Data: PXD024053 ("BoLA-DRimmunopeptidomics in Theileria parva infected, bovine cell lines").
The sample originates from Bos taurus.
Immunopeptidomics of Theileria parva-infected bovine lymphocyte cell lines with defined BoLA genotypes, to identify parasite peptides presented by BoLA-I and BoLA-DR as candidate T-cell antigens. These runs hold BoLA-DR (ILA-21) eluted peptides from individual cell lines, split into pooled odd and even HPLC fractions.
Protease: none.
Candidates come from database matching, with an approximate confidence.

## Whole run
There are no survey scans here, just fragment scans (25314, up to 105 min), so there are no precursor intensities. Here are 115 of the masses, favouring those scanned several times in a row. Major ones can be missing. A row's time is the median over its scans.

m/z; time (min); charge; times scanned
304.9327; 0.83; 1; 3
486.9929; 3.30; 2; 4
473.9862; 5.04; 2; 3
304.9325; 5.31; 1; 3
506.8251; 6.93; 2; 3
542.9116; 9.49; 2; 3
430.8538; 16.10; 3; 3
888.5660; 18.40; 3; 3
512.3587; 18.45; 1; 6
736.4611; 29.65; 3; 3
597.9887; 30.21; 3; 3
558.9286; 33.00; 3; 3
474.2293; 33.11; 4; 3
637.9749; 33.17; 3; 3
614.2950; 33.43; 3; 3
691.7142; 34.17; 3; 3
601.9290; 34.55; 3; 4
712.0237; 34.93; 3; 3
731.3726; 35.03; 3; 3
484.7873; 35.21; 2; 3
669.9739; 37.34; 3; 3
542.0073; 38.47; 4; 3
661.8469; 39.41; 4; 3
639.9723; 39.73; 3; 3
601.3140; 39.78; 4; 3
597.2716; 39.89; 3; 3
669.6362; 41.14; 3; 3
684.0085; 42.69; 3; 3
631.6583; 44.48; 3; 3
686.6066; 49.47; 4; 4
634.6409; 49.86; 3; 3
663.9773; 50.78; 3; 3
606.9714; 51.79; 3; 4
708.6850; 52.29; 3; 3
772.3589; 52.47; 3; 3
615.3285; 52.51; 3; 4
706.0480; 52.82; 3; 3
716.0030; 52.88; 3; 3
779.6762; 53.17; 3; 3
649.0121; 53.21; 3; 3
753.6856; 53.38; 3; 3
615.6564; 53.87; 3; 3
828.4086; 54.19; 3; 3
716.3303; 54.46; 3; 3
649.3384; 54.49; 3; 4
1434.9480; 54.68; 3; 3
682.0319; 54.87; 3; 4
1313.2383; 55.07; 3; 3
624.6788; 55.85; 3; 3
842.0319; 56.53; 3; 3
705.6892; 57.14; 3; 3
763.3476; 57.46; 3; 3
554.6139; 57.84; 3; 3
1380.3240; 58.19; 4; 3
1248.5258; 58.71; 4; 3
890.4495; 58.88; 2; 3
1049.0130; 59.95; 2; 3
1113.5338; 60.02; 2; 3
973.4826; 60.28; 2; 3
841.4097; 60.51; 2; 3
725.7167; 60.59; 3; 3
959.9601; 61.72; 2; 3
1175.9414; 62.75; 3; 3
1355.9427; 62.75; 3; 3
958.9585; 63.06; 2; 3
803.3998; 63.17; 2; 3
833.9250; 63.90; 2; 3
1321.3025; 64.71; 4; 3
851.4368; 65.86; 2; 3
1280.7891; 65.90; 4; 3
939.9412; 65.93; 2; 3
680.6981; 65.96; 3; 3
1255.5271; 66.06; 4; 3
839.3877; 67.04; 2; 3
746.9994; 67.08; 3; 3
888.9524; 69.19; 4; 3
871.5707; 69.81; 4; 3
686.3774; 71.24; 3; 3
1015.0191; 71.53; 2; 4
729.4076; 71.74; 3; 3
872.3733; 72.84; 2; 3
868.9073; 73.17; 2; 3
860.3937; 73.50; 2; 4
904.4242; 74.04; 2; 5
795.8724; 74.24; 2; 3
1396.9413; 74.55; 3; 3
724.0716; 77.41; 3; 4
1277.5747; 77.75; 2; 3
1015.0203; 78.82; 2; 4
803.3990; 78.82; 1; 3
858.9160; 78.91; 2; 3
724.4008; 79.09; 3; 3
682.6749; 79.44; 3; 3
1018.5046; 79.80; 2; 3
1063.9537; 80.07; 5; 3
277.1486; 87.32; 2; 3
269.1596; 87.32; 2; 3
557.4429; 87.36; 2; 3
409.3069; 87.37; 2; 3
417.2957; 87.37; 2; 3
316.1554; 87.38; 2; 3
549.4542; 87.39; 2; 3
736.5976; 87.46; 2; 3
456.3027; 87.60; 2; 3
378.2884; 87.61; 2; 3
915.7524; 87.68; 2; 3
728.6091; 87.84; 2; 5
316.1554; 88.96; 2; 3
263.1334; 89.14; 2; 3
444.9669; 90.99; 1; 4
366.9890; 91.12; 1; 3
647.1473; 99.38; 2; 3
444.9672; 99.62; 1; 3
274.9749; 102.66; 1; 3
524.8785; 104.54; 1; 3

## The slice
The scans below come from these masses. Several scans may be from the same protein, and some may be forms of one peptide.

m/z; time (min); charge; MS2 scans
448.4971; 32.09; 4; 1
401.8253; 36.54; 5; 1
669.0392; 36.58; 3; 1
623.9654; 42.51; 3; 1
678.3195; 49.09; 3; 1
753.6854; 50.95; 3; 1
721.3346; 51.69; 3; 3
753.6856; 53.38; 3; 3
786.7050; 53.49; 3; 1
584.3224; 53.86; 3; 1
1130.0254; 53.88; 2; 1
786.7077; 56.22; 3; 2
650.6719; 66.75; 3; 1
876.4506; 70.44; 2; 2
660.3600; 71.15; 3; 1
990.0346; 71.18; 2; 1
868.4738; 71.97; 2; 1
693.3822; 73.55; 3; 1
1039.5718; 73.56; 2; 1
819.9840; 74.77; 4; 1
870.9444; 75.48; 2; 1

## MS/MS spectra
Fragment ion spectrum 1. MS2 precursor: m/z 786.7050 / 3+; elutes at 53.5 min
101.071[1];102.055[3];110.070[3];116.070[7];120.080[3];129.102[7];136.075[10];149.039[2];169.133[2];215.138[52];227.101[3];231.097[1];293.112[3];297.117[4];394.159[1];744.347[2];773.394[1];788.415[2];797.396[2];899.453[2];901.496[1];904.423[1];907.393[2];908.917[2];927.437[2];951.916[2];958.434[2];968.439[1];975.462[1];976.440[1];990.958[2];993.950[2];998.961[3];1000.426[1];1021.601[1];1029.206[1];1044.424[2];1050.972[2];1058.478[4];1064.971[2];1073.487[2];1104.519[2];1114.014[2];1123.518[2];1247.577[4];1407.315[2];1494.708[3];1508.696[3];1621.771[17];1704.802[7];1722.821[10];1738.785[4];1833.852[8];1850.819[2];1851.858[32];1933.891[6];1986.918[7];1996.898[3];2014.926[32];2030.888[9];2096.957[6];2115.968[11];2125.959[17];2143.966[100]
Suggested sequence: LPDQYRKQCDQFVTEYEPV, 90%
Protein: Prosaposin (PSAP, P26779)
Peak assignments:
- 101.071: imm Q
- 102.055: imm E
- 120.080: imm F
- 136.075: imm Y
- 215.138: y2
- 227.101: internal EP
- 231.097: internal TE
- 293.112: internal EY
- 394.159: internal TEY
- 773.394: b6
- 998.961: b16-H2O++
- 1114.014: y18-H2O++
- 1247.577: b10
- 1621.771: b13
- 1704.802: b14-H2O
- 1722.821: b14
- 1833.852: b15-H2O
- 1851.858: b15
- 1986.918: a16
- 1996.898: b16-H2O
- 2014.926: b16
- 2115.968: a17
- 2125.959: b17-H2O
- 2143.966: b17

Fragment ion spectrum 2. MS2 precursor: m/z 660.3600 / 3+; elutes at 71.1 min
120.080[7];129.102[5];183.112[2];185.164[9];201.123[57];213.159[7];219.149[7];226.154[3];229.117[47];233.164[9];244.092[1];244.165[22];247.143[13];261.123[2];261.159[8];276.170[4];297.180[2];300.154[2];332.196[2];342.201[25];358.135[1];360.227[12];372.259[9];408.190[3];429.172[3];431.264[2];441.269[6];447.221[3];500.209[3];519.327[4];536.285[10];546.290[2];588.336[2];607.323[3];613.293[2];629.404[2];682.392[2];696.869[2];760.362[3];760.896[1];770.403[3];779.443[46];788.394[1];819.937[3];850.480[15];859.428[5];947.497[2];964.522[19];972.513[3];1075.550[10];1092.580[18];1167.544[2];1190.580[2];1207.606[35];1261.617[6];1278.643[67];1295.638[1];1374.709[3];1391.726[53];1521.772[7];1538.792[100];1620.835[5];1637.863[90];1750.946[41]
Suggested sequence: DLIVFLADQNAPYFKPK, 99%
Protein: Integrin alpha FG-GAP repeat containing 1 (ITFG1, Q2TBX9)
Peak assignments:
- 120.080: imm F
- 129.102: y1-H2O
- 185.164: internal IV-CO
- 201.123: a2
- 213.159: internal IV
- 219.149: internal VF-CO
- 226.154: y2-H2O
- 229.117: b2
- 233.164: internal FL-CO
- 244.092: internal DQ
- 244.165: y2
- 247.143: internal VF
- 261.123: internal PY
- 261.159: internal FL
- 276.170: internal FK
- 300.154: internal LAD
- 332.196: internal FLA
- 342.201: b3
- 358.135: internal DQN
- 360.227: internal IVF
- 372.259: y3
- 408.190: internal PYF
- 429.172: internal ADQN
- 431.264: internal VFLA
- 441.269: b4
- 447.221: internal FLAD
- 519.327: y4
- 536.285: internal PYFK
- 588.336: b5
- 682.392: y5
- 760.896: y13-H2O++
- 779.443: y6
- 850.480: y7
- 947.497: y8-NH3
- 964.522: y8
- 1075.550: y9-NH3
- 1092.580: y9
- 1190.580: y10-NH3
- 1207.606: y10
- 1261.617: y11-NH3
- 1278.643: y11
- 1374.709: y12-NH3
- 1391.726: y12
- 1521.772: y13-NH3
- 1538.792: y13
- 1620.835: y14-NH3
- 1637.863: y14
- 1750.946: y15

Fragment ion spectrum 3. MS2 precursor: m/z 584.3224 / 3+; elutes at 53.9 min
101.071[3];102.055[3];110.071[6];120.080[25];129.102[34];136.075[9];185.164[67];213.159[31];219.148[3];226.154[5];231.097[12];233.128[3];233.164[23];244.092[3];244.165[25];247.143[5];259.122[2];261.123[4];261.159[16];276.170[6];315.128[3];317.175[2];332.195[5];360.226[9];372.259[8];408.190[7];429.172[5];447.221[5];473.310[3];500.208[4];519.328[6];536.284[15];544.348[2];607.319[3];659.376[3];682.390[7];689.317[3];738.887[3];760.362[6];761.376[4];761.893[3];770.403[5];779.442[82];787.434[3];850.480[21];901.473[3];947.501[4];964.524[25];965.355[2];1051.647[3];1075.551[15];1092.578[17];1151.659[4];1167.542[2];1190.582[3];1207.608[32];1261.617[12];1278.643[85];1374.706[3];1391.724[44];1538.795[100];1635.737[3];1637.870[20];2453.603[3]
Relative to scan 2, this peptide measures about 228.11 Da lighter. Recurring here: that scan's y7, y8, y9, y10, y11, y12, y13 and y14. Shifted by that mass: that scan's b4 to 213.159 (b2 here), b5 to 360.226 (b3 here).
Suggested sequence: IVFLADQNAPYFKPK, 99%
Protein: Integrin alpha FG-GAP repeat containing 1 (ITFG1, Q2TBX9)
Peak assignments:
- 101.071: imm Q
- 120.080: imm F
- 129.102: y1-H2O
- 136.075: imm Y
- 185.164: a2
- 213.159: b2
- 219.148: internal VF-CO
- 226.154: y2-H2O
- 233.128: internal PY-CO
- 233.164: internal FL-CO
- 244.092: internal DQ
- 244.165: y2
- 247.143: internal VF
- 261.123: internal PY
- 261.159: internal FL
- 276.170: internal FK
- 315.128: internal ADQ
- 332.195: internal FLA
- 360.226: b3
- 372.259: y3
- 408.190: internal PYF
- 429.172: internal ADQN
- 447.221: internal FLAD
- 473.310: b4
- 519.328: y4
- 536.284: internal PYFK
- 544.348: b5
- 659.376: b6
- 682.390: y5
- 770.403: b7-NH3
- 779.442: y6
- 787.434: b7
- 850.480: y7
- 901.473: b8
- 947.501: y8-NH3
- 964.524: y8
- 1075.551: y9-NH3
- 1092.578: y9
- 1190.582: y10-NH3
- 1207.608: y10
- 1261.617: y11-NH3
- 1278.643: y11
- 1374.706: y12-NH3
- 1391.724: y12
- 1538.795: y13
- 1637.870: y14

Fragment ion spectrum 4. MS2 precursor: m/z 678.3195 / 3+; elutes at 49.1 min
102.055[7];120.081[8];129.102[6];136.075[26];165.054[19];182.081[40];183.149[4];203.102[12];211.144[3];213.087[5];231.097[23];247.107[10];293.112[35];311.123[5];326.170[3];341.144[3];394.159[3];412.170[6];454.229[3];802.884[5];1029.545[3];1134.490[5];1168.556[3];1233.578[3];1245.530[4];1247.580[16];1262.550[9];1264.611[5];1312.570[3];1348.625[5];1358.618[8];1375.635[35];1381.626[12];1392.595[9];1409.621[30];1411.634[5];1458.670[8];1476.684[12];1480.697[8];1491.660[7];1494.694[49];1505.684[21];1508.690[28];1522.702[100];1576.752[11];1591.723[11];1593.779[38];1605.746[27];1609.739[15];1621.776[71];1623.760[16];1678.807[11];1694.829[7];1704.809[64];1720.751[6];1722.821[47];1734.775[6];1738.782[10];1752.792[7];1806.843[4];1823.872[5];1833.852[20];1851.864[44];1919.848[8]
Relative to scan 1, this peptide measures about 325.16 Da lighter. Shared peaks include that scan's b10, b13, b14 and b15.
Suggested sequence: LPDQYRKQCDQFVTEY, 99%
Protein: Prosaposin (PSAP, P26779)
Peak assignments:
- 102.055: imm E
- 120.081: imm F
- 136.075: imm Y
- 182.081: y1
- 183.149: a2
- 203.102: internal TE-CO
- 211.144: b2
- 213.087: internal PD
- 231.097: internal TE
- 293.112: y2-H2O
- 311.123: y2
- 326.170: b3
- 341.144: internal PDQ
- 394.159: y3-H2O
- 412.170: y3
- 454.229: b4
- 802.884: b13-NH3++
- 1029.545: b8
- 1247.580: b10
- 1358.618: b11-NH3
- 1375.635: b11
- 1505.684: b12-NH3
- 1522.702: b12
- 1593.779: a13
- 1621.776: b13
- 1694.829: a14
- 1704.809: b14-H2O
- 1722.821: b14
- 1823.872: a15
- 1833.852: b15-H2O
- 1851.864: b15
- 1919.848: y15

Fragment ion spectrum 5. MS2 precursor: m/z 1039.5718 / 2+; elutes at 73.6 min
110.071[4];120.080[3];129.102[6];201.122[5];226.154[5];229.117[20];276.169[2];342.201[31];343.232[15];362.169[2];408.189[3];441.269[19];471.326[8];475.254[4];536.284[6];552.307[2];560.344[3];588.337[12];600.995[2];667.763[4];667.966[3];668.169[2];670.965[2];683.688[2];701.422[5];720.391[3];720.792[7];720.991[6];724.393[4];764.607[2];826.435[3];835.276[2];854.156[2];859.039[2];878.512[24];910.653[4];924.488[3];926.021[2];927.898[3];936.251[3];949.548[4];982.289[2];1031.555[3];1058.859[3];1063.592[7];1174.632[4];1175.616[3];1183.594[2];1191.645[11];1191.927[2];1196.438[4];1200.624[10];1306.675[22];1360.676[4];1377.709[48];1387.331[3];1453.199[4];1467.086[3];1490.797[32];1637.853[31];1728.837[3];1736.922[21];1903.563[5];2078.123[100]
Against scan 2, the neutral mass is about 99.07 Da heavier. Shared peaks include that scan's b2, b3, b4 and b5. Moved by the same mass: scan 2's y2 to 343.232 (y3 here), y3 to 471.326 (y4 here), y6 to 878.512 (y7 here), y7 to 949.548 (y8 here), y8 to 1063.592 (y9 here).
Suggested sequence: DLIVFLADQNAPYFKPKV, 99%
Protein: Integrin alpha FG-GAP repeat containing 1 (ITFG1, Q2TBX9)
Peak assignments:
- 120.080: imm F
- 201.122: a2
- 226.154: internal KP
- 229.117: b2
- 276.169: internal FK
- 342.201: b3
- 343.232: y3
- 408.189: internal PYF
- 441.269: b4
- 471.326: y4
- 536.284: internal PYFK
- 560.344: a5
- 588.337: b5
- 701.422: b6
- 878.512: y7
- 949.548: y8
- 1063.592: y9
- 1174.632: y10-NH3
- 1183.594: b11-NH3
- 1191.645: y10
- 1200.624: b11
- 1306.675: y11
- 1360.676: y12-NH3
- 1377.709: y12
- 1490.797: y13
- 1637.853: y14
- 1736.922: y15
- 2078.123: parent

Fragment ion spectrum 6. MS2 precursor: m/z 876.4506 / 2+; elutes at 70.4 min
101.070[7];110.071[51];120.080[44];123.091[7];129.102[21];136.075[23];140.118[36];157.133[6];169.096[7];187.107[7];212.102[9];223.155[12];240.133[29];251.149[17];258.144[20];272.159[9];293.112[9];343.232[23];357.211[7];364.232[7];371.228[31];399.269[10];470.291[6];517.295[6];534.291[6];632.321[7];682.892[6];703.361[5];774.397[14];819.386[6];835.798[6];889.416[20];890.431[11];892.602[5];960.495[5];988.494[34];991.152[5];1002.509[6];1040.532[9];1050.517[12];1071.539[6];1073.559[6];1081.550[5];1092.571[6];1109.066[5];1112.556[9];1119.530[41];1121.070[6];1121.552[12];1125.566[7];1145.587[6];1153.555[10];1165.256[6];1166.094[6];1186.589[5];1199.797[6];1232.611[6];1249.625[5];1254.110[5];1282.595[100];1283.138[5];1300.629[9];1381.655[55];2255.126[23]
Suggested sequence: VSAIVYMVDAADQEKI, 99%
Protein: a variant or close relative of ADP-ribosylation factor-like protein 8B (ARL8B, Q2KI07)
Peak assignments:
- 101.070: imm Q
- 136.075: imm Y
- 169.096: b2-H2O
- 187.107: b2
- 240.133: b3-H2O
- 258.144: b3
- 272.159: internal SAI
- 343.232: a4
- 371.228: b4
- 470.291: b5
- 517.295: y4
- 632.321: y5
- 703.361: y6
- 774.397: y7
- 889.416: y8
- 960.495: b9-H2O
- 988.494: y9
- 1119.530: y10
- 1282.595: y11
- 1381.655: y12

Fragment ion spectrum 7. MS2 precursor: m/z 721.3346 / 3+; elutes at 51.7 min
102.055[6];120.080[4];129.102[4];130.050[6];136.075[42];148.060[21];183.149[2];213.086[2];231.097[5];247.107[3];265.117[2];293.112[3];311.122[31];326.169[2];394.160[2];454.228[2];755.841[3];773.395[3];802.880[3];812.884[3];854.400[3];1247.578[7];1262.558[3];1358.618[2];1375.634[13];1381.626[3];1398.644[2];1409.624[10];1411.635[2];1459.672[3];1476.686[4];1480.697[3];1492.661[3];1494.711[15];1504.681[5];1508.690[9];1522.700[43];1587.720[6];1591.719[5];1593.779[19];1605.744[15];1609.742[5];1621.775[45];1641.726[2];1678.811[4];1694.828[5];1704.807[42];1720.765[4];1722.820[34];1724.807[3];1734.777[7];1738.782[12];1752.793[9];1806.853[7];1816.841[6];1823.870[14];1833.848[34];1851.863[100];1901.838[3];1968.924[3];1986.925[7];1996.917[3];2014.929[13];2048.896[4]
Against scan 4, the neutral mass is about 129.05 Da heavier. Shared peaks include scan 4's b3, b4, b10, b11, b12, b13, b14 and b15. Shifted by that mass: scan 4's y1 to 311.122 (y2 here), y15 to 2048.896 (y16 here).
Suggested sequence: LPDQYRKQCDQFVTEYE, 99%
Protein: Prosaposin (PSAP, P26779)
Peak assignments:
- 102.055: imm E
- 120.080: imm F
- 130.050: y1-H2O
- 136.075: imm Y
- 148.060: y1
- 183.149: a2
- 213.086: internal PD
- 231.097: internal TE
- 293.112: y2-H2O
- 311.122: y2
- 326.169: b3
- 394.160: internal TEY
- 454.228: b4
- 773.395: b6
- 802.880: b13-NH3++
- 1247.578: b10
- 1358.618: b11-NH3
- 1375.634: b11
- 1494.711: a12
- 1522.700: b12
- 1593.779: a13
- 1621.775: b13
- 1694.828: a14
- 1704.807: b14-H2O
- 1722.820: b14
- 1823.870: a15
- 1833.848: b15-H2O
- 1851.863: b15
- 1986.925: a16
- 1996.917: b16-H2O
- 2014.929: b16
- 2048.896: y16

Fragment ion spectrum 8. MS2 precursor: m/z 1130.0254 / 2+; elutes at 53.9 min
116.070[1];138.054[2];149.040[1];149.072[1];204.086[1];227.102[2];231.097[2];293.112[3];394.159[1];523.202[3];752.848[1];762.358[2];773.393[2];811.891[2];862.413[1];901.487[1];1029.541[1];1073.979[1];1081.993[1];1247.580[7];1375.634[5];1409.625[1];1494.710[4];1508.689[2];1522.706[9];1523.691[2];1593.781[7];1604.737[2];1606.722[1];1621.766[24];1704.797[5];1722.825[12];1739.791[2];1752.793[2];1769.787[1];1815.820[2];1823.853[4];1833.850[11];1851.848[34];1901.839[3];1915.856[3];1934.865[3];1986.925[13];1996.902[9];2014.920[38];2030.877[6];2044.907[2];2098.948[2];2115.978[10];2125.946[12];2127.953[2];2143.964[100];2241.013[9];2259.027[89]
Compared with scan 7, this peptide measures about 97.05 Da heavier. The peaks in common include that scan's b6, b10, b11, b12, b13, b14, b15 and b16.
Suggested sequence: LPDQYRKQCDQFVTEYEP, 99%
Protein: Prosaposin (PSAP, P26779)
Peak assignments:
- 116.070: y1
- 227.102: y2-H2O
- 231.097: internal TE
- 293.112: internal EY
- 394.159: internal TEY
- 523.202: internal TEYE
- 752.848: b12-H2O++
- 773.393: b6
- 901.487: b7
- 1029.541: b8
- 1247.580: b10
- 1375.634: b11
- 1494.710: a12
- 1522.706: b12
- 1593.781: a13
- 1604.737: b13-NH3
- 1621.766: b13
- 1704.797: b14-H2O
- 1722.825: b14
- 1833.850: b15-H2O
- 1851.848: b15
- 1915.856: y15-H2O
- 1986.925: a16
- 1996.902: b16-H2O
- 2014.920: b16
- 2030.877: y16-H2O
- 2115.978: a17
- 2125.946: b17-H2O
- 2127.953: y17-H2O
- 2143.964: b17
- 2259.027: parent

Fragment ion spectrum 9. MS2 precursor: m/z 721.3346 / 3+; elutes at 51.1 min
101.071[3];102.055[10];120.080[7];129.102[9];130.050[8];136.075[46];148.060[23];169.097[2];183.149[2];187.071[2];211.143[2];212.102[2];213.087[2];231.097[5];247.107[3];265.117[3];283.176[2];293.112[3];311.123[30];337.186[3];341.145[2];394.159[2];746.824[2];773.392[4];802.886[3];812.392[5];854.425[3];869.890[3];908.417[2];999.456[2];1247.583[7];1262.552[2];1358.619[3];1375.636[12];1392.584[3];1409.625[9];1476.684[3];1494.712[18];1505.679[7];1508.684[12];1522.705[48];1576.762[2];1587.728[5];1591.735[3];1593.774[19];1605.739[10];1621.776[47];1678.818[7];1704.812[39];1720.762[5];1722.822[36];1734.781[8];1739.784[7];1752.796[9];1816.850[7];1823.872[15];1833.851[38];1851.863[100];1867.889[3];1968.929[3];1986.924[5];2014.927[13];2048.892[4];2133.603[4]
Same precursor as scan 7. Recurring here: scan 7's b12, b13, b14, b15, b16, y1, y2 and y16.
Suggested sequence: LPDQYRKQCDQFVTEYE, 99%
Protein: Prosaposin (PSAP, P26779)
Peak assignments:
- 101.071: imm Q
- 102.055: imm E
- 120.080: imm F
- 130.050: y1-H2O
- 136.075: imm Y
- 148.060: y1
- 183.149: a2
- 211.143: b2
- 213.087: internal PD
- 231.097: internal TE
- 293.112: y2-H2O
- 311.123: y2
- 341.145: internal PDQ
- 394.159: internal TEY
- 773.392: b6
- 999.456: b16-NH3++
- 1247.583: b10
- 1358.619: b11-NH3
- 1375.636: b11
- 1494.712: a12
- 1505.679: b12-NH3
- 1522.705: b12
- 1593.774: a13
- 1621.776: b13
- 1704.812: b14-H2O
- 1722.822: b14
- 1823.872: a15
- 1833.851: b15-H2O
- 1851.863: b15
- 1986.924: a16
- 2014.927: b16
- 2048.892: y16

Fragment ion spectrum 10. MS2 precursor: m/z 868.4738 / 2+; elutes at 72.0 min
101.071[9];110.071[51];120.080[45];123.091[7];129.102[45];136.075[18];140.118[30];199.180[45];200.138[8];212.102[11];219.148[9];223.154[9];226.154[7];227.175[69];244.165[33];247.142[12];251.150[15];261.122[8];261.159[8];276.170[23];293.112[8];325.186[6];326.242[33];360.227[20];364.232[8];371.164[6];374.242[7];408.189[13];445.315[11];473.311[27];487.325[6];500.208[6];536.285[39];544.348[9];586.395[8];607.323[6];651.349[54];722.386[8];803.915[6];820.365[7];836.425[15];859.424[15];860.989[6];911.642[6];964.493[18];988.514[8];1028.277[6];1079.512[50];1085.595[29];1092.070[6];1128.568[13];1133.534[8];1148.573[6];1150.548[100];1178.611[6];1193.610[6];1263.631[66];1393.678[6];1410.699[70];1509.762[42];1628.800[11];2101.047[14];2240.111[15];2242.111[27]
Suggested sequence: LIVFLADQNAPYFKP, 99%
Protein: Integrin alpha FG-GAP repeat containing 1 (ITFG1, Q2TBX9)
Peak assignments:
- 101.071: imm Q
- 120.080: imm F
- 136.075: imm Y
- 199.180: a2
- 219.148: internal VF-CO
- 226.154: y2-H2O
- 227.175: b2
- 244.165: y2
- 247.142: internal VF
- 261.122: internal PY
- 261.159: internal FL
- 276.170: internal FK
- 326.242: b3
- 360.227: internal IVF
- 408.189: internal PYF
- 445.315: a4
- 473.311: b4
- 536.285: y4-H2O
- 586.395: b5
- 651.349: y5
- 722.386: y6
- 836.425: y7
- 964.493: y8
- 1079.512: y9
- 1085.595: b10
- 1150.548: y10
- 1263.631: y11
- 1393.678: y12-NH3
- 1410.699: y12
- 1509.762: y13

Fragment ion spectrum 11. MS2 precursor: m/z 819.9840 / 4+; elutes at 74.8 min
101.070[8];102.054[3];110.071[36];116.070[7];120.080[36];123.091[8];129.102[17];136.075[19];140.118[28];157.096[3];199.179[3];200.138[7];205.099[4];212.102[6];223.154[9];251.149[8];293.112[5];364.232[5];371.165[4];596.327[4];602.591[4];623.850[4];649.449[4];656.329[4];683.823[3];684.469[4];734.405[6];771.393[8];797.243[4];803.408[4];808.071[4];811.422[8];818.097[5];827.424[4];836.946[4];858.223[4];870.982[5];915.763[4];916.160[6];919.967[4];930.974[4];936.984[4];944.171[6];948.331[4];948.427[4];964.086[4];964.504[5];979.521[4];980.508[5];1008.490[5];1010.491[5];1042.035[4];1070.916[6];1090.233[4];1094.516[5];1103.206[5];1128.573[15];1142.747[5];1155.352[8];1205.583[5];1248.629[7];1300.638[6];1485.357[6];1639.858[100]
Suggested sequence: no confident match

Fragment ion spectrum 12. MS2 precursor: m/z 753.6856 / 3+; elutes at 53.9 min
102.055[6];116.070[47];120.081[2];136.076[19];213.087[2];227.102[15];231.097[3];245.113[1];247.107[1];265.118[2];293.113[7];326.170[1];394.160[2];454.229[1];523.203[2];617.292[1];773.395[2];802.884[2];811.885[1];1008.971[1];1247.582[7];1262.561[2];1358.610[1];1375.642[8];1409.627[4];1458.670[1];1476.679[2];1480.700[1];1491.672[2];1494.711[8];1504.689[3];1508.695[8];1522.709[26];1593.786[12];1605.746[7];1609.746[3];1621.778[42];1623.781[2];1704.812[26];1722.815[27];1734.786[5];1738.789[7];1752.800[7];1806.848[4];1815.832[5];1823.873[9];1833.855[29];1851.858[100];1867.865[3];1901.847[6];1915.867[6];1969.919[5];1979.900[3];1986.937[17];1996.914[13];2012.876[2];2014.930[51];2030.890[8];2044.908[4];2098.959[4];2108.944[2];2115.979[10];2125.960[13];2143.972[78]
Same neutral mass as scan 8, at another charge and at about the same time. Shared peaks include that scan's b11, b12, b13, b14, b15, b16, b17 and y1.
Suggested sequence: LPDQYRKQCDQFVTEYEP, 99%
Protein: Prosaposin (PSAP, P26779)
Peak assignments:
- 102.055: imm E
- 116.070: y1
- 120.081: imm F
- 136.076: imm Y
- 213.087: internal PD
- 227.102: y2-H2O
- 231.097: internal TE
- 245.113: y2
- 265.118: internal EY-CO
- 293.113: internal EY
- 326.170: b3
- 394.160: internal TEY
- 454.229: b4
- 523.203: internal TEYE
- 617.292: b5
- 773.395: b6
- 802.884: b13-NH3++
- 1247.582: b10
- 1358.610: b11-NH3
- 1375.642: b11
- 1494.711: a12
- 1504.689: b12-H2O
- 1522.709: b12
- 1593.786: a13
- 1621.778: b13
- 1704.812: b14-H2O
- 1722.815: b14
- 1823.873: a15
- 1833.855: b15-H2O
- 1851.858: b15
- 1915.867: y15-H2O
- 1986.937: a16
- 1996.914: b16-H2O
- 2014.930: b16
- 2030.890: y16-H2O
- 2115.979: a17
- 2125.960: b17-H2O
- 2143.972: b17

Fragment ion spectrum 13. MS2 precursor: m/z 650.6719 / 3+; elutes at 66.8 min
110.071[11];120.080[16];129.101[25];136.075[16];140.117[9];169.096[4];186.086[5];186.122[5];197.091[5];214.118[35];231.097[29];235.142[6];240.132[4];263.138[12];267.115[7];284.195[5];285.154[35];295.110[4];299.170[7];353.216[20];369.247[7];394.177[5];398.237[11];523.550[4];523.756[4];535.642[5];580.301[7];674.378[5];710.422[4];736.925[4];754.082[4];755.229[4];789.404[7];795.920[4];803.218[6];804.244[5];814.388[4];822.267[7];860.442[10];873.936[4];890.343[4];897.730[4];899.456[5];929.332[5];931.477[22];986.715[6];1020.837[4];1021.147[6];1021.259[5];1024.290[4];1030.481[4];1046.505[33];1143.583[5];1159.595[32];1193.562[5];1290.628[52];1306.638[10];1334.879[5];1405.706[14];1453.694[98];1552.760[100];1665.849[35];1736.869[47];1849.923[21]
Suggested sequence: VNAIVYMIDAADREKIE, 99%
Protein: ADP-ribosylation factor-like protein 8B (ARL8B, Q2KI07)
Peak assignments:
- 136.075: imm Y
- 186.086: internal NA
- 186.122: a2
- 197.091: b2-NH3
- 214.118: b2
- 235.142: internal VY-CO
- 263.138: internal VY
- 267.115: internal YM-CO
- 284.195: internal AIV
- 285.154: b3
- 295.110: internal YM
- 299.170: internal NAI
- 394.177: internal VYM
- 398.237: b4
- 523.756: y9++
- 580.301: y10++
- 674.378: y5
- 789.404: y6
- 860.442: y7
- 931.477: y8
- 1046.505: y9
- 1143.583: b11-H2O
- 1159.595: y10
- 1290.628: y11
- 1453.694: y12
- 1552.760: y13
- 1665.849: y14
- 1736.869: y15

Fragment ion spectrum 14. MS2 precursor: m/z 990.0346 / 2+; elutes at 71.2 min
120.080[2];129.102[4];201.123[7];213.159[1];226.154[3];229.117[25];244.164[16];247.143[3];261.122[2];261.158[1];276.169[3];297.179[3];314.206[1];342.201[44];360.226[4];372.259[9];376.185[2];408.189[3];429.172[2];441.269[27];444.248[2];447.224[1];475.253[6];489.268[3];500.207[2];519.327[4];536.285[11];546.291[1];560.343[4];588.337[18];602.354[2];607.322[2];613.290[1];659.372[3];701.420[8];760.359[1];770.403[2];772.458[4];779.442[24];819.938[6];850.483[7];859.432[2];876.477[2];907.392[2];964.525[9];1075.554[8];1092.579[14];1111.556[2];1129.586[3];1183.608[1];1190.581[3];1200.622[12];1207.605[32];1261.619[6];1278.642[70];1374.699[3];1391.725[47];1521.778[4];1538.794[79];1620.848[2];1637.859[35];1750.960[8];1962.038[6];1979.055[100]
The same neutral mass as scan 2, in a different charge state and at about the same time. The peaks in common include scan 2's y8, y9, y10, y11, y12, y13, y14 and y15.
Suggested sequence: DLIVFLADQNAPYFKPK, 99%
Protein: Integrin alpha FG-GAP repeat containing 1 (ITFG1, Q2TBX9)
Peak assignments:
- 120.080: imm F
- 129.102: y1-H2O
- 201.123: a2
- 213.159: internal IV
- 226.154: y2-H2O
- 229.117: b2
- 244.164: y2
- 247.143: internal VF
- 261.122: internal PY
- 261.158: internal FL
- 276.169: internal FK
- 314.206: a3
- 342.201: b3
- 360.226: internal IVF
- 372.259: y3
- 408.189: internal PYF
- 429.172: internal ADQN
- 441.269: b4
- 447.224: internal FLAD
- 519.327: y4
- 536.285: internal PYFK
- 560.343: a5
- 588.337: b5
- 701.420: b6
- 772.458: b7
- 779.442: y6
- 850.483: y7
- 964.525: y8
- 1075.554: y9-NH3
- 1092.579: y9
- 1129.586: b10
- 1190.581: y10-NH3
- 1200.622: b11
- 1207.605: y10
- 1261.619: y11-NH3
- 1278.642: y11
- 1374.699: y12-NH3
- 1391.725: y12
- 1521.778: y13-NH3
- 1538.794: y13
- 1620.848: y14-NH3
- 1637.859: y14
- 1750.960: y15
- 1979.055: parent

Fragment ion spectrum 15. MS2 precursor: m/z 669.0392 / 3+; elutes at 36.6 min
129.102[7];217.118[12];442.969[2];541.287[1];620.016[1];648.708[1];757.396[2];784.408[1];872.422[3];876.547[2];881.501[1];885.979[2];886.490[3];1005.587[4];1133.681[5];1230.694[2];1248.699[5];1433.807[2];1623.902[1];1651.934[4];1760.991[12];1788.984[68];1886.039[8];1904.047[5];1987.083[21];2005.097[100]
Suggested sequence: LALRFFKEKDGKAFHPT, 99%
Protein: Golgi resident protein GCP60 (ACBD3, F1MRE5)
Peak assignments:
- 217.118: y2
- 757.396: y7
- 872.422: y8
- 876.547: b7
- 886.490: b15-NH3++
- 1005.587: b8
- 1133.681: b9
- 1230.694: b10-H2O
- 1248.699: b10
- 1433.807: b12
- 1651.934: b14
- 1760.991: a15
- 1788.984: b15
- 1886.039: b16
- 2005.097: parent

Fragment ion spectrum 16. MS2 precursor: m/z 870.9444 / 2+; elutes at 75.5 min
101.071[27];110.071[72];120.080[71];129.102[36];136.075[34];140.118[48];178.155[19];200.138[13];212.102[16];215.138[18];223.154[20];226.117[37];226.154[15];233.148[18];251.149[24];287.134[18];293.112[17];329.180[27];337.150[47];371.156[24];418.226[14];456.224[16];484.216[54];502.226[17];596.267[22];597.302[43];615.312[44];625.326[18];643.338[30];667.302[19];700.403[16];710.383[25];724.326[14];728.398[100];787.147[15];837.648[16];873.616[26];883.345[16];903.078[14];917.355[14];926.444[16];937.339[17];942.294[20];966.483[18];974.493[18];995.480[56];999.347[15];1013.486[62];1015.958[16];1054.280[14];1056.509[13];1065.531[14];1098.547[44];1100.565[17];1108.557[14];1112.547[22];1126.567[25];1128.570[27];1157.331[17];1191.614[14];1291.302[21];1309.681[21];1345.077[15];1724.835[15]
Suggested sequence: EPQFLLPASDPQAGGTL, 90%
Protein: Interleukin-10 receptor subunit alpha (IL10RA, F1MM48)
Peak assignments:
- 101.071: imm Q
- 120.080: imm F
- 215.138: y2-H2O
- 226.117: internal PQ
- 233.148: y2
- 287.134: internal AGGT
- 329.180: y4-H2O
- 337.150: b3-H2O
- 371.156: internal PASD
- 418.226: y5
- 484.216: b4-H2O
- 502.226: b4
- 596.267: internal PASDPQ
- 597.302: b5-H2O
- 615.312: b5
- 625.326: y7-H2O
- 643.338: y7
- 700.403: a6
- 710.383: b6-H2O
- 728.398: b6
- 966.483: b9-NH3
- 995.480: y11-H2O
- 1013.486: y11
- 1098.547: b10
- 1108.557: y12-H2O
- 1126.567: y12

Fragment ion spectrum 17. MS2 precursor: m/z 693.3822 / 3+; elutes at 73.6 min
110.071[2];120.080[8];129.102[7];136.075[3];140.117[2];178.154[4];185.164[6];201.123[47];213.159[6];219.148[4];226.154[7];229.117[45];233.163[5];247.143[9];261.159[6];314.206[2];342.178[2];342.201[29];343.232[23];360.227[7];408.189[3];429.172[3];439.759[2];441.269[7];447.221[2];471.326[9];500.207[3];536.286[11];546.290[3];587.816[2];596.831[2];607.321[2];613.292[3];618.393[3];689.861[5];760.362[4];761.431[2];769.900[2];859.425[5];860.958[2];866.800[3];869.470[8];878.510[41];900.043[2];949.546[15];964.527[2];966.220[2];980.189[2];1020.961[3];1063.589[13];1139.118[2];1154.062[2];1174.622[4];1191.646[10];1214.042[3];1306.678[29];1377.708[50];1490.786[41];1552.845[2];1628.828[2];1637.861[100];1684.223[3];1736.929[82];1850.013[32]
The same neutral mass as scan 5, at another charge and at about the same time. The peaks in common include that scan's y8, y9, y10, y11, y12, y13, y14 and y15.
Suggested sequence: DLIVFLADQNAPYFKPKV, 99%
Protein: Integrin alpha FG-GAP repeat containing 1 (ITFG1, Q2TBX9)
Peak assignments:
- 120.080: imm F
- 136.075: imm Y
- 185.164: internal IV-CO
- 201.123: a2
- 213.159: internal IV
- 219.148: internal VF-CO
- 226.154: internal KP
- 229.117: b2
- 233.163: internal FL-CO
- 247.143: internal VF
- 261.159: internal FL
- 314.206: a3
- 342.201: b3
- 343.232: y3
- 360.227: internal IVF
- 408.189: internal PYF
- 429.172: internal ADQN
- 439.759: y7++
- 441.269: b4
- 447.221: internal FLAD
- 471.326: y4
- 536.286: internal PYFK
- 587.816: y10-NH3++
- 618.393: y5
- 761.431: internal PYFKPK
- 869.470: b8-H2O
- 878.510: y7
- 949.546: y8
- 1063.589: y9
- 1174.622: y10-NH3
- 1191.646: y10
- 1306.678: y11
- 1377.708: y12
- 1490.786: y13
- 1637.861: y14
- 1736.929: y15
- 1850.013: y16

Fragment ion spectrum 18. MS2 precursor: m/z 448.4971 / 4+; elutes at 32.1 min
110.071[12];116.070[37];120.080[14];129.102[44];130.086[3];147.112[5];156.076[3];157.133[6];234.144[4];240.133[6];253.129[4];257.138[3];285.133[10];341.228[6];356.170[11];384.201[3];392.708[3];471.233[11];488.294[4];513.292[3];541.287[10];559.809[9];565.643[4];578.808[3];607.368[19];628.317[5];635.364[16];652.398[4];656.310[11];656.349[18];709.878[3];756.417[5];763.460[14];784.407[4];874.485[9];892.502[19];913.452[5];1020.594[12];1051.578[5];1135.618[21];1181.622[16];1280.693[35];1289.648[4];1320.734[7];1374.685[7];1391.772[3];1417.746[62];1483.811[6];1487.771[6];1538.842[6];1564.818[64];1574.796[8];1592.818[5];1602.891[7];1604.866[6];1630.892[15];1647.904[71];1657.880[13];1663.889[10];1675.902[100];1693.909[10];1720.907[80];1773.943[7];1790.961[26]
Suggested sequence: ALRFFKEKDGKAFHP, 99%
Protein: Golgi resident protein GCP60 (ACBD3, F1MRE5)
Peak assignments:
- 110.071: imm H
- 116.070: y1
- 120.080: imm F
- 157.133: a2
- 253.129: y2
- 341.228: b3
- 356.170: internal AFH
- 471.233: y4
- 488.294: b4
- 578.808: y10++
- 607.368: a5
- 635.364: b5
- 656.349: y6
- 763.460: b6
- 874.485: b7-H2O
- 892.502: b7
- 1020.594: b8
- 1135.618: b9
- 1320.734: b11
- 1391.772: b12
- 1538.842: b13
- 1647.904: a14
- 1657.880: b14-H2O
- 1675.902: b14
- 1790.961: parent
Probable second peptide in the scan: AGVFHVEKNGRYSISK, charge 4, m/z 448.74; its peaks: y1 147.112, y2 234.144, y10 1181.622, y11 1280.693, y12 1417.746, y13 1564.818, y14 1663.889, y15 1720.907

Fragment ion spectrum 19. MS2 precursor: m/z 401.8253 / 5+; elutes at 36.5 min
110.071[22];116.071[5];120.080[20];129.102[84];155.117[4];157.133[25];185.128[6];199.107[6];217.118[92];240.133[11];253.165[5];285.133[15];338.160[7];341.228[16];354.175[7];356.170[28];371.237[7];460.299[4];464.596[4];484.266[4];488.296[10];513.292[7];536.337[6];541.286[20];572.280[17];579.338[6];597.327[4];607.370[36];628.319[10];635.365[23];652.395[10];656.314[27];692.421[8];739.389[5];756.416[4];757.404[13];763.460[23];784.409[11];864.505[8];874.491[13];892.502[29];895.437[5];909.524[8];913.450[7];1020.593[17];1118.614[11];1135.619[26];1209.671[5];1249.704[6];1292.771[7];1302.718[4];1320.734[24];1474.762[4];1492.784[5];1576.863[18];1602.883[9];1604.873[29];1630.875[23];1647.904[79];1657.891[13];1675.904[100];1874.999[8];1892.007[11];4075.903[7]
Suggested sequence: LALRFFKEKDGKAFHPT, 90%
Protein: Golgi resident protein GCP60 (ACBD3, F1MRE5)
Peak assignments:
- 110.071: imm H
- 120.080: imm F
- 157.133: a2
- 185.128: b2
- 199.107: y2-H2O
- 217.118: y2
- 341.228: internal ALR
- 354.175: y3
- 356.170: internal AFH
- 484.266: internal KAFH
- 488.296: internal ALRF
- 572.280: y5
- 579.338: internal RFFK
- 739.389: y7-H2O
- 1874.999: y16-NH3
- 1892.007: y16

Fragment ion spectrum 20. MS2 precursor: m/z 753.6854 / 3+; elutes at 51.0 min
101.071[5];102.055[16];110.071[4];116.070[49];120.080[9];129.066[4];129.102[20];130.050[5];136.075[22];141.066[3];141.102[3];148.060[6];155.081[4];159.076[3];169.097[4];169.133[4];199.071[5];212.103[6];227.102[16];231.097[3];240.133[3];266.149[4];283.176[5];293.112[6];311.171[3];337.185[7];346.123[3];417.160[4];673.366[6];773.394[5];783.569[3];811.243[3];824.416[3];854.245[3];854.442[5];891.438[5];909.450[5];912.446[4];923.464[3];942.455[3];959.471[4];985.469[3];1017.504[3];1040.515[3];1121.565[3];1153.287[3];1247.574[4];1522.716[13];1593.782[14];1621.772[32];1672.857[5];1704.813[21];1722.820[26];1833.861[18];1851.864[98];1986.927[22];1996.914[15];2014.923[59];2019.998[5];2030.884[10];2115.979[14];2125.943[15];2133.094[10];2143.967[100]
The same precursor as scan 12, but 3 min earlier. Recurring here: scan 12's b10, b12, b13, b14, b15, b16, b17 and y1.
Suggested sequence: LPDQYRKQCDQFVTEYEP, 90%
Protein: Prosaposin (PSAP, P26779)
Peak assignments:
- 101.071: imm Q
- 102.055: imm E
- 116.070: y1
- 120.080: imm F
- 136.075: imm Y
- 227.102: y2-H2O
- 231.097: internal TE
- 293.112: internal EY
- 773.394: b6
- 1247.574: b10
- 1522.716: b12
- 1593.782: a13
- 1621.772: b13
- 1704.813: b14-H2O
- 1722.820: b14
- 1833.861: b15-H2O
- 1851.864: b15
- 1986.927: a16
- 1996.914: b16-H2O
- 2014.923: b16
- 2030.884: y16-H2O
- 2115.979: a17
- 2125.943: b17-H2O
- 2143.967: b17

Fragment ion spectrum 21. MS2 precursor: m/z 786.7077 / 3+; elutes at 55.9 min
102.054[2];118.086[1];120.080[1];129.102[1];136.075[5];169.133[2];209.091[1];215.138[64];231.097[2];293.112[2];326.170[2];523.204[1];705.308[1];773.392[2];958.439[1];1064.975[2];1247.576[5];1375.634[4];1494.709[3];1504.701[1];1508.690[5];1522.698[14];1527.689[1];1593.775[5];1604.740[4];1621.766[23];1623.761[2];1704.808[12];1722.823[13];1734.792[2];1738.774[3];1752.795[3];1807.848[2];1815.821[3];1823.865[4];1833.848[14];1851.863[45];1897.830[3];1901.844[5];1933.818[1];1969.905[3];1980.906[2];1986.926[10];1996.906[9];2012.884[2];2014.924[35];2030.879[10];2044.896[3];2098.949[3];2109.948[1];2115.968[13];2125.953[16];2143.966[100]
Same precursor as scan 1, but 2 min later. The peaks in common include that scan's b6, b10, b13, b14, b15, b16, b17 and y2.
Suggested sequence: LPDQYRKQCDQFVTEYEPV, 99%
Protein: Prosaposin (PSAP, P26779)
Peak assignments:
- 102.054: imm E
- 118.086: y1
- 120.080: imm F
- 136.075: imm Y
- 215.138: y2
- 231.097: internal TE
- 293.112: internal EY
- 326.170: b3
- 523.204: internal TEYE
- 773.392: b6
- 1247.576: b10
- 1375.634: b11
- 1494.709: a12
- 1504.701: b12-H2O
- 1522.698: b12
- 1593.775: a13
- 1604.740: b13-NH3
- 1621.766: b13
- 1704.808: b14-H2O
- 1722.823: b14
- 1823.865: a15
- 1833.848: b15-H2O
- 1851.863: b15
- 1986.926: a16
- 1996.906: b16-H2O
- 2014.924: b16
- 2115.968: a17
- 2125.953: b17-H2O
- 2143.966: b17

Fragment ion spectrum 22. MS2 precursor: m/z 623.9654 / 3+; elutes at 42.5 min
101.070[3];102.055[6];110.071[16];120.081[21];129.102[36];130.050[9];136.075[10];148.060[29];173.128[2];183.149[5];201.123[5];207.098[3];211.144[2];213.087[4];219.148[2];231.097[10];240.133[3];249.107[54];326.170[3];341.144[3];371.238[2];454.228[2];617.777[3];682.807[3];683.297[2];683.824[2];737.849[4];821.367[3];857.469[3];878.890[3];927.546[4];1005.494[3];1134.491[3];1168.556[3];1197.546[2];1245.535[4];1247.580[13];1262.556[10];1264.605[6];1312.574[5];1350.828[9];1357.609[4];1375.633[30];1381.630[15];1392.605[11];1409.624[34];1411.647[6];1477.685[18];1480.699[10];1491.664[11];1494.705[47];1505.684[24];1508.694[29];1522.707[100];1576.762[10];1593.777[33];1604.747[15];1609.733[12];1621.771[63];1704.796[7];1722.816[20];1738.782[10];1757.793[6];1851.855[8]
Relative to scan 4, this peptide measures about 163.06 Da lighter. Shared peaks include that scan's b2, b3, b4, b10, b11, b12, b13 and b14. Shifted by that mass: scan 4's y2 to 148.060 (y1 here), y3 to 249.107 (y2 here).
Suggested sequence: LPDQYRKQCDQFVTE, 99%
Protein: Prosaposin (PSAP, P26779)
Peak assignments:
- 101.070: imm Q
- 102.055: imm E
- 120.081: imm F
- 130.050: y1-H2O
- 136.075: imm Y
- 148.060: y1
- 173.128: internal VT-CO
- 183.149: a2
- 201.123: internal VT
- 211.144: b2
- 213.087: internal PD
- 231.097: y2-H2O
- 249.107: y2
- 326.170: b3
- 341.144: internal PDQ
- 454.228: b4
- 821.367: y13-H2O++
- 1247.580: b10
- 1375.633: b11
- 1494.705: a12
- 1505.684: b12-NH3
- 1522.707: b12
- 1593.777: a13
- 1604.747: b13-NH3
- 1621.771: b13
- 1722.816: b14
- 1738.782: y14-H2O

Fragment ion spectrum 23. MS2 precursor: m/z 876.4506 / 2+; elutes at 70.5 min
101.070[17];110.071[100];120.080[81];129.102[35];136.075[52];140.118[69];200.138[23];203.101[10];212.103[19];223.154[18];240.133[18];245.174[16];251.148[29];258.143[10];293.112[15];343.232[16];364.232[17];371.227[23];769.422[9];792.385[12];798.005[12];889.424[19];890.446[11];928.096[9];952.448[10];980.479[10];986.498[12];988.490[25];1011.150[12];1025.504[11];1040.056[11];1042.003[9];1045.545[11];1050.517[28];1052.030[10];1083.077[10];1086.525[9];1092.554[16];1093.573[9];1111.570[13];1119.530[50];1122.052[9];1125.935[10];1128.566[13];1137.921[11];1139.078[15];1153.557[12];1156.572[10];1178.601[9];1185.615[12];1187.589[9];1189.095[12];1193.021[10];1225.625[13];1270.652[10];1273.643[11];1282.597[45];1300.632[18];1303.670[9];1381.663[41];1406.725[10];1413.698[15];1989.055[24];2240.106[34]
The same precursor as scan 6 and at about the same time. Recurring here: that scan's b3, b4, y8, y9, y10, y11 and y12.
Suggested sequence: VSAIVYMVDAADQEKI, 90%
Protein: a variant or close relative of ADP-ribosylation factor-like protein 8B (ARL8B, Q2KI07)
Peak assignments:
- 101.070: imm Q
- 136.075: imm Y
- 240.133: b3-H2O
- 258.143: b3
- 343.232: a4
- 371.227: b4
- 889.424: y8
- 988.490: y9
- 1119.530: y10
- 1282.597: y11
- 1381.663: y12

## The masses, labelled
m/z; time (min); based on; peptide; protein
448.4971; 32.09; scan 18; ALRFFKEKDGKAFHP; ACBD3
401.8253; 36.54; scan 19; LALRFFKEKDGKAFHPT; ACBD3
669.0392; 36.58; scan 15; LALRFFKEKDGKAFHPT; ACBD3
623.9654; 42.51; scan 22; LPDQYRKQCDQFVTE; PSAP
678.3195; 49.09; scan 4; LPDQYRKQCDQFVTEY; PSAP
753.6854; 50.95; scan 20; LPDQYRKQCDQFVTEYEP; PSAP
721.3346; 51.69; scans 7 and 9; LPDQYRKQCDQFVTEYE; PSAP
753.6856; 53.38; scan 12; LPDQYRKQCDQFVTEYEP; PSAP
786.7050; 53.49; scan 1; LPDQYRKQCDQFVTEYEPV; PSAP
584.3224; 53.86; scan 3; IVFLADQNAPYFKPK; ITFG1
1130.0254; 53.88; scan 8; LPDQYRKQCDQFVTEYEP; PSAP
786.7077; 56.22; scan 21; LPDQYRKQCDQFVTEYEPV; PSAP
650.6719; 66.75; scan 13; VNAIVYMIDAADREKIE; ARL8B
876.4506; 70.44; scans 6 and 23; VSAIVYMVDAADQEKI; a variant or close relative of ARL8B
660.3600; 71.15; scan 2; DLIVFLADQNAPYFKPK; ITFG1
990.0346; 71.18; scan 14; DLIVFLADQNAPYFKPK; ITFG1
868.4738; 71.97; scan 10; LIVFLADQNAPYFKP; ITFG1
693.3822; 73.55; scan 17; DLIVFLADQNAPYFKPKV; ITFG1
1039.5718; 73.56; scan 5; DLIVFLADQNAPYFKPKV; ITFG1
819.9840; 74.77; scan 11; no label; -
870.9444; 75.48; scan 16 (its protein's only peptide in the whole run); EPQFLLPASDPQAGGTL; IL10RA (rests on one peptide)

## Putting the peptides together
- Scans 1, 4, 7, 8, 9, 12, 20, 21 and 22: 5 peptides of Prosaposin (PSAP, P26779). These scans cover residues 444-462 of its 525 residues.
- Scans 2, 3, 5, 10, 14 and 17: 4 peptides of Integrin alpha FG-GAP repeat containing 1 (ITFG1, Q2TBX9). These scans cover residues 72-89 of its 611 residues.
- Scans 6, 13 and 23: 2 peptides of ADP-ribosylation factor-like protein 8B (ARL8B, Q2KI07) or of its close relatives.
- Scans 15, 18 and 19: 2 peptides of Golgi resident protein GCP60 (ACBD3, F1MRE5). These scans cover residues 89-105 of its 528 residues.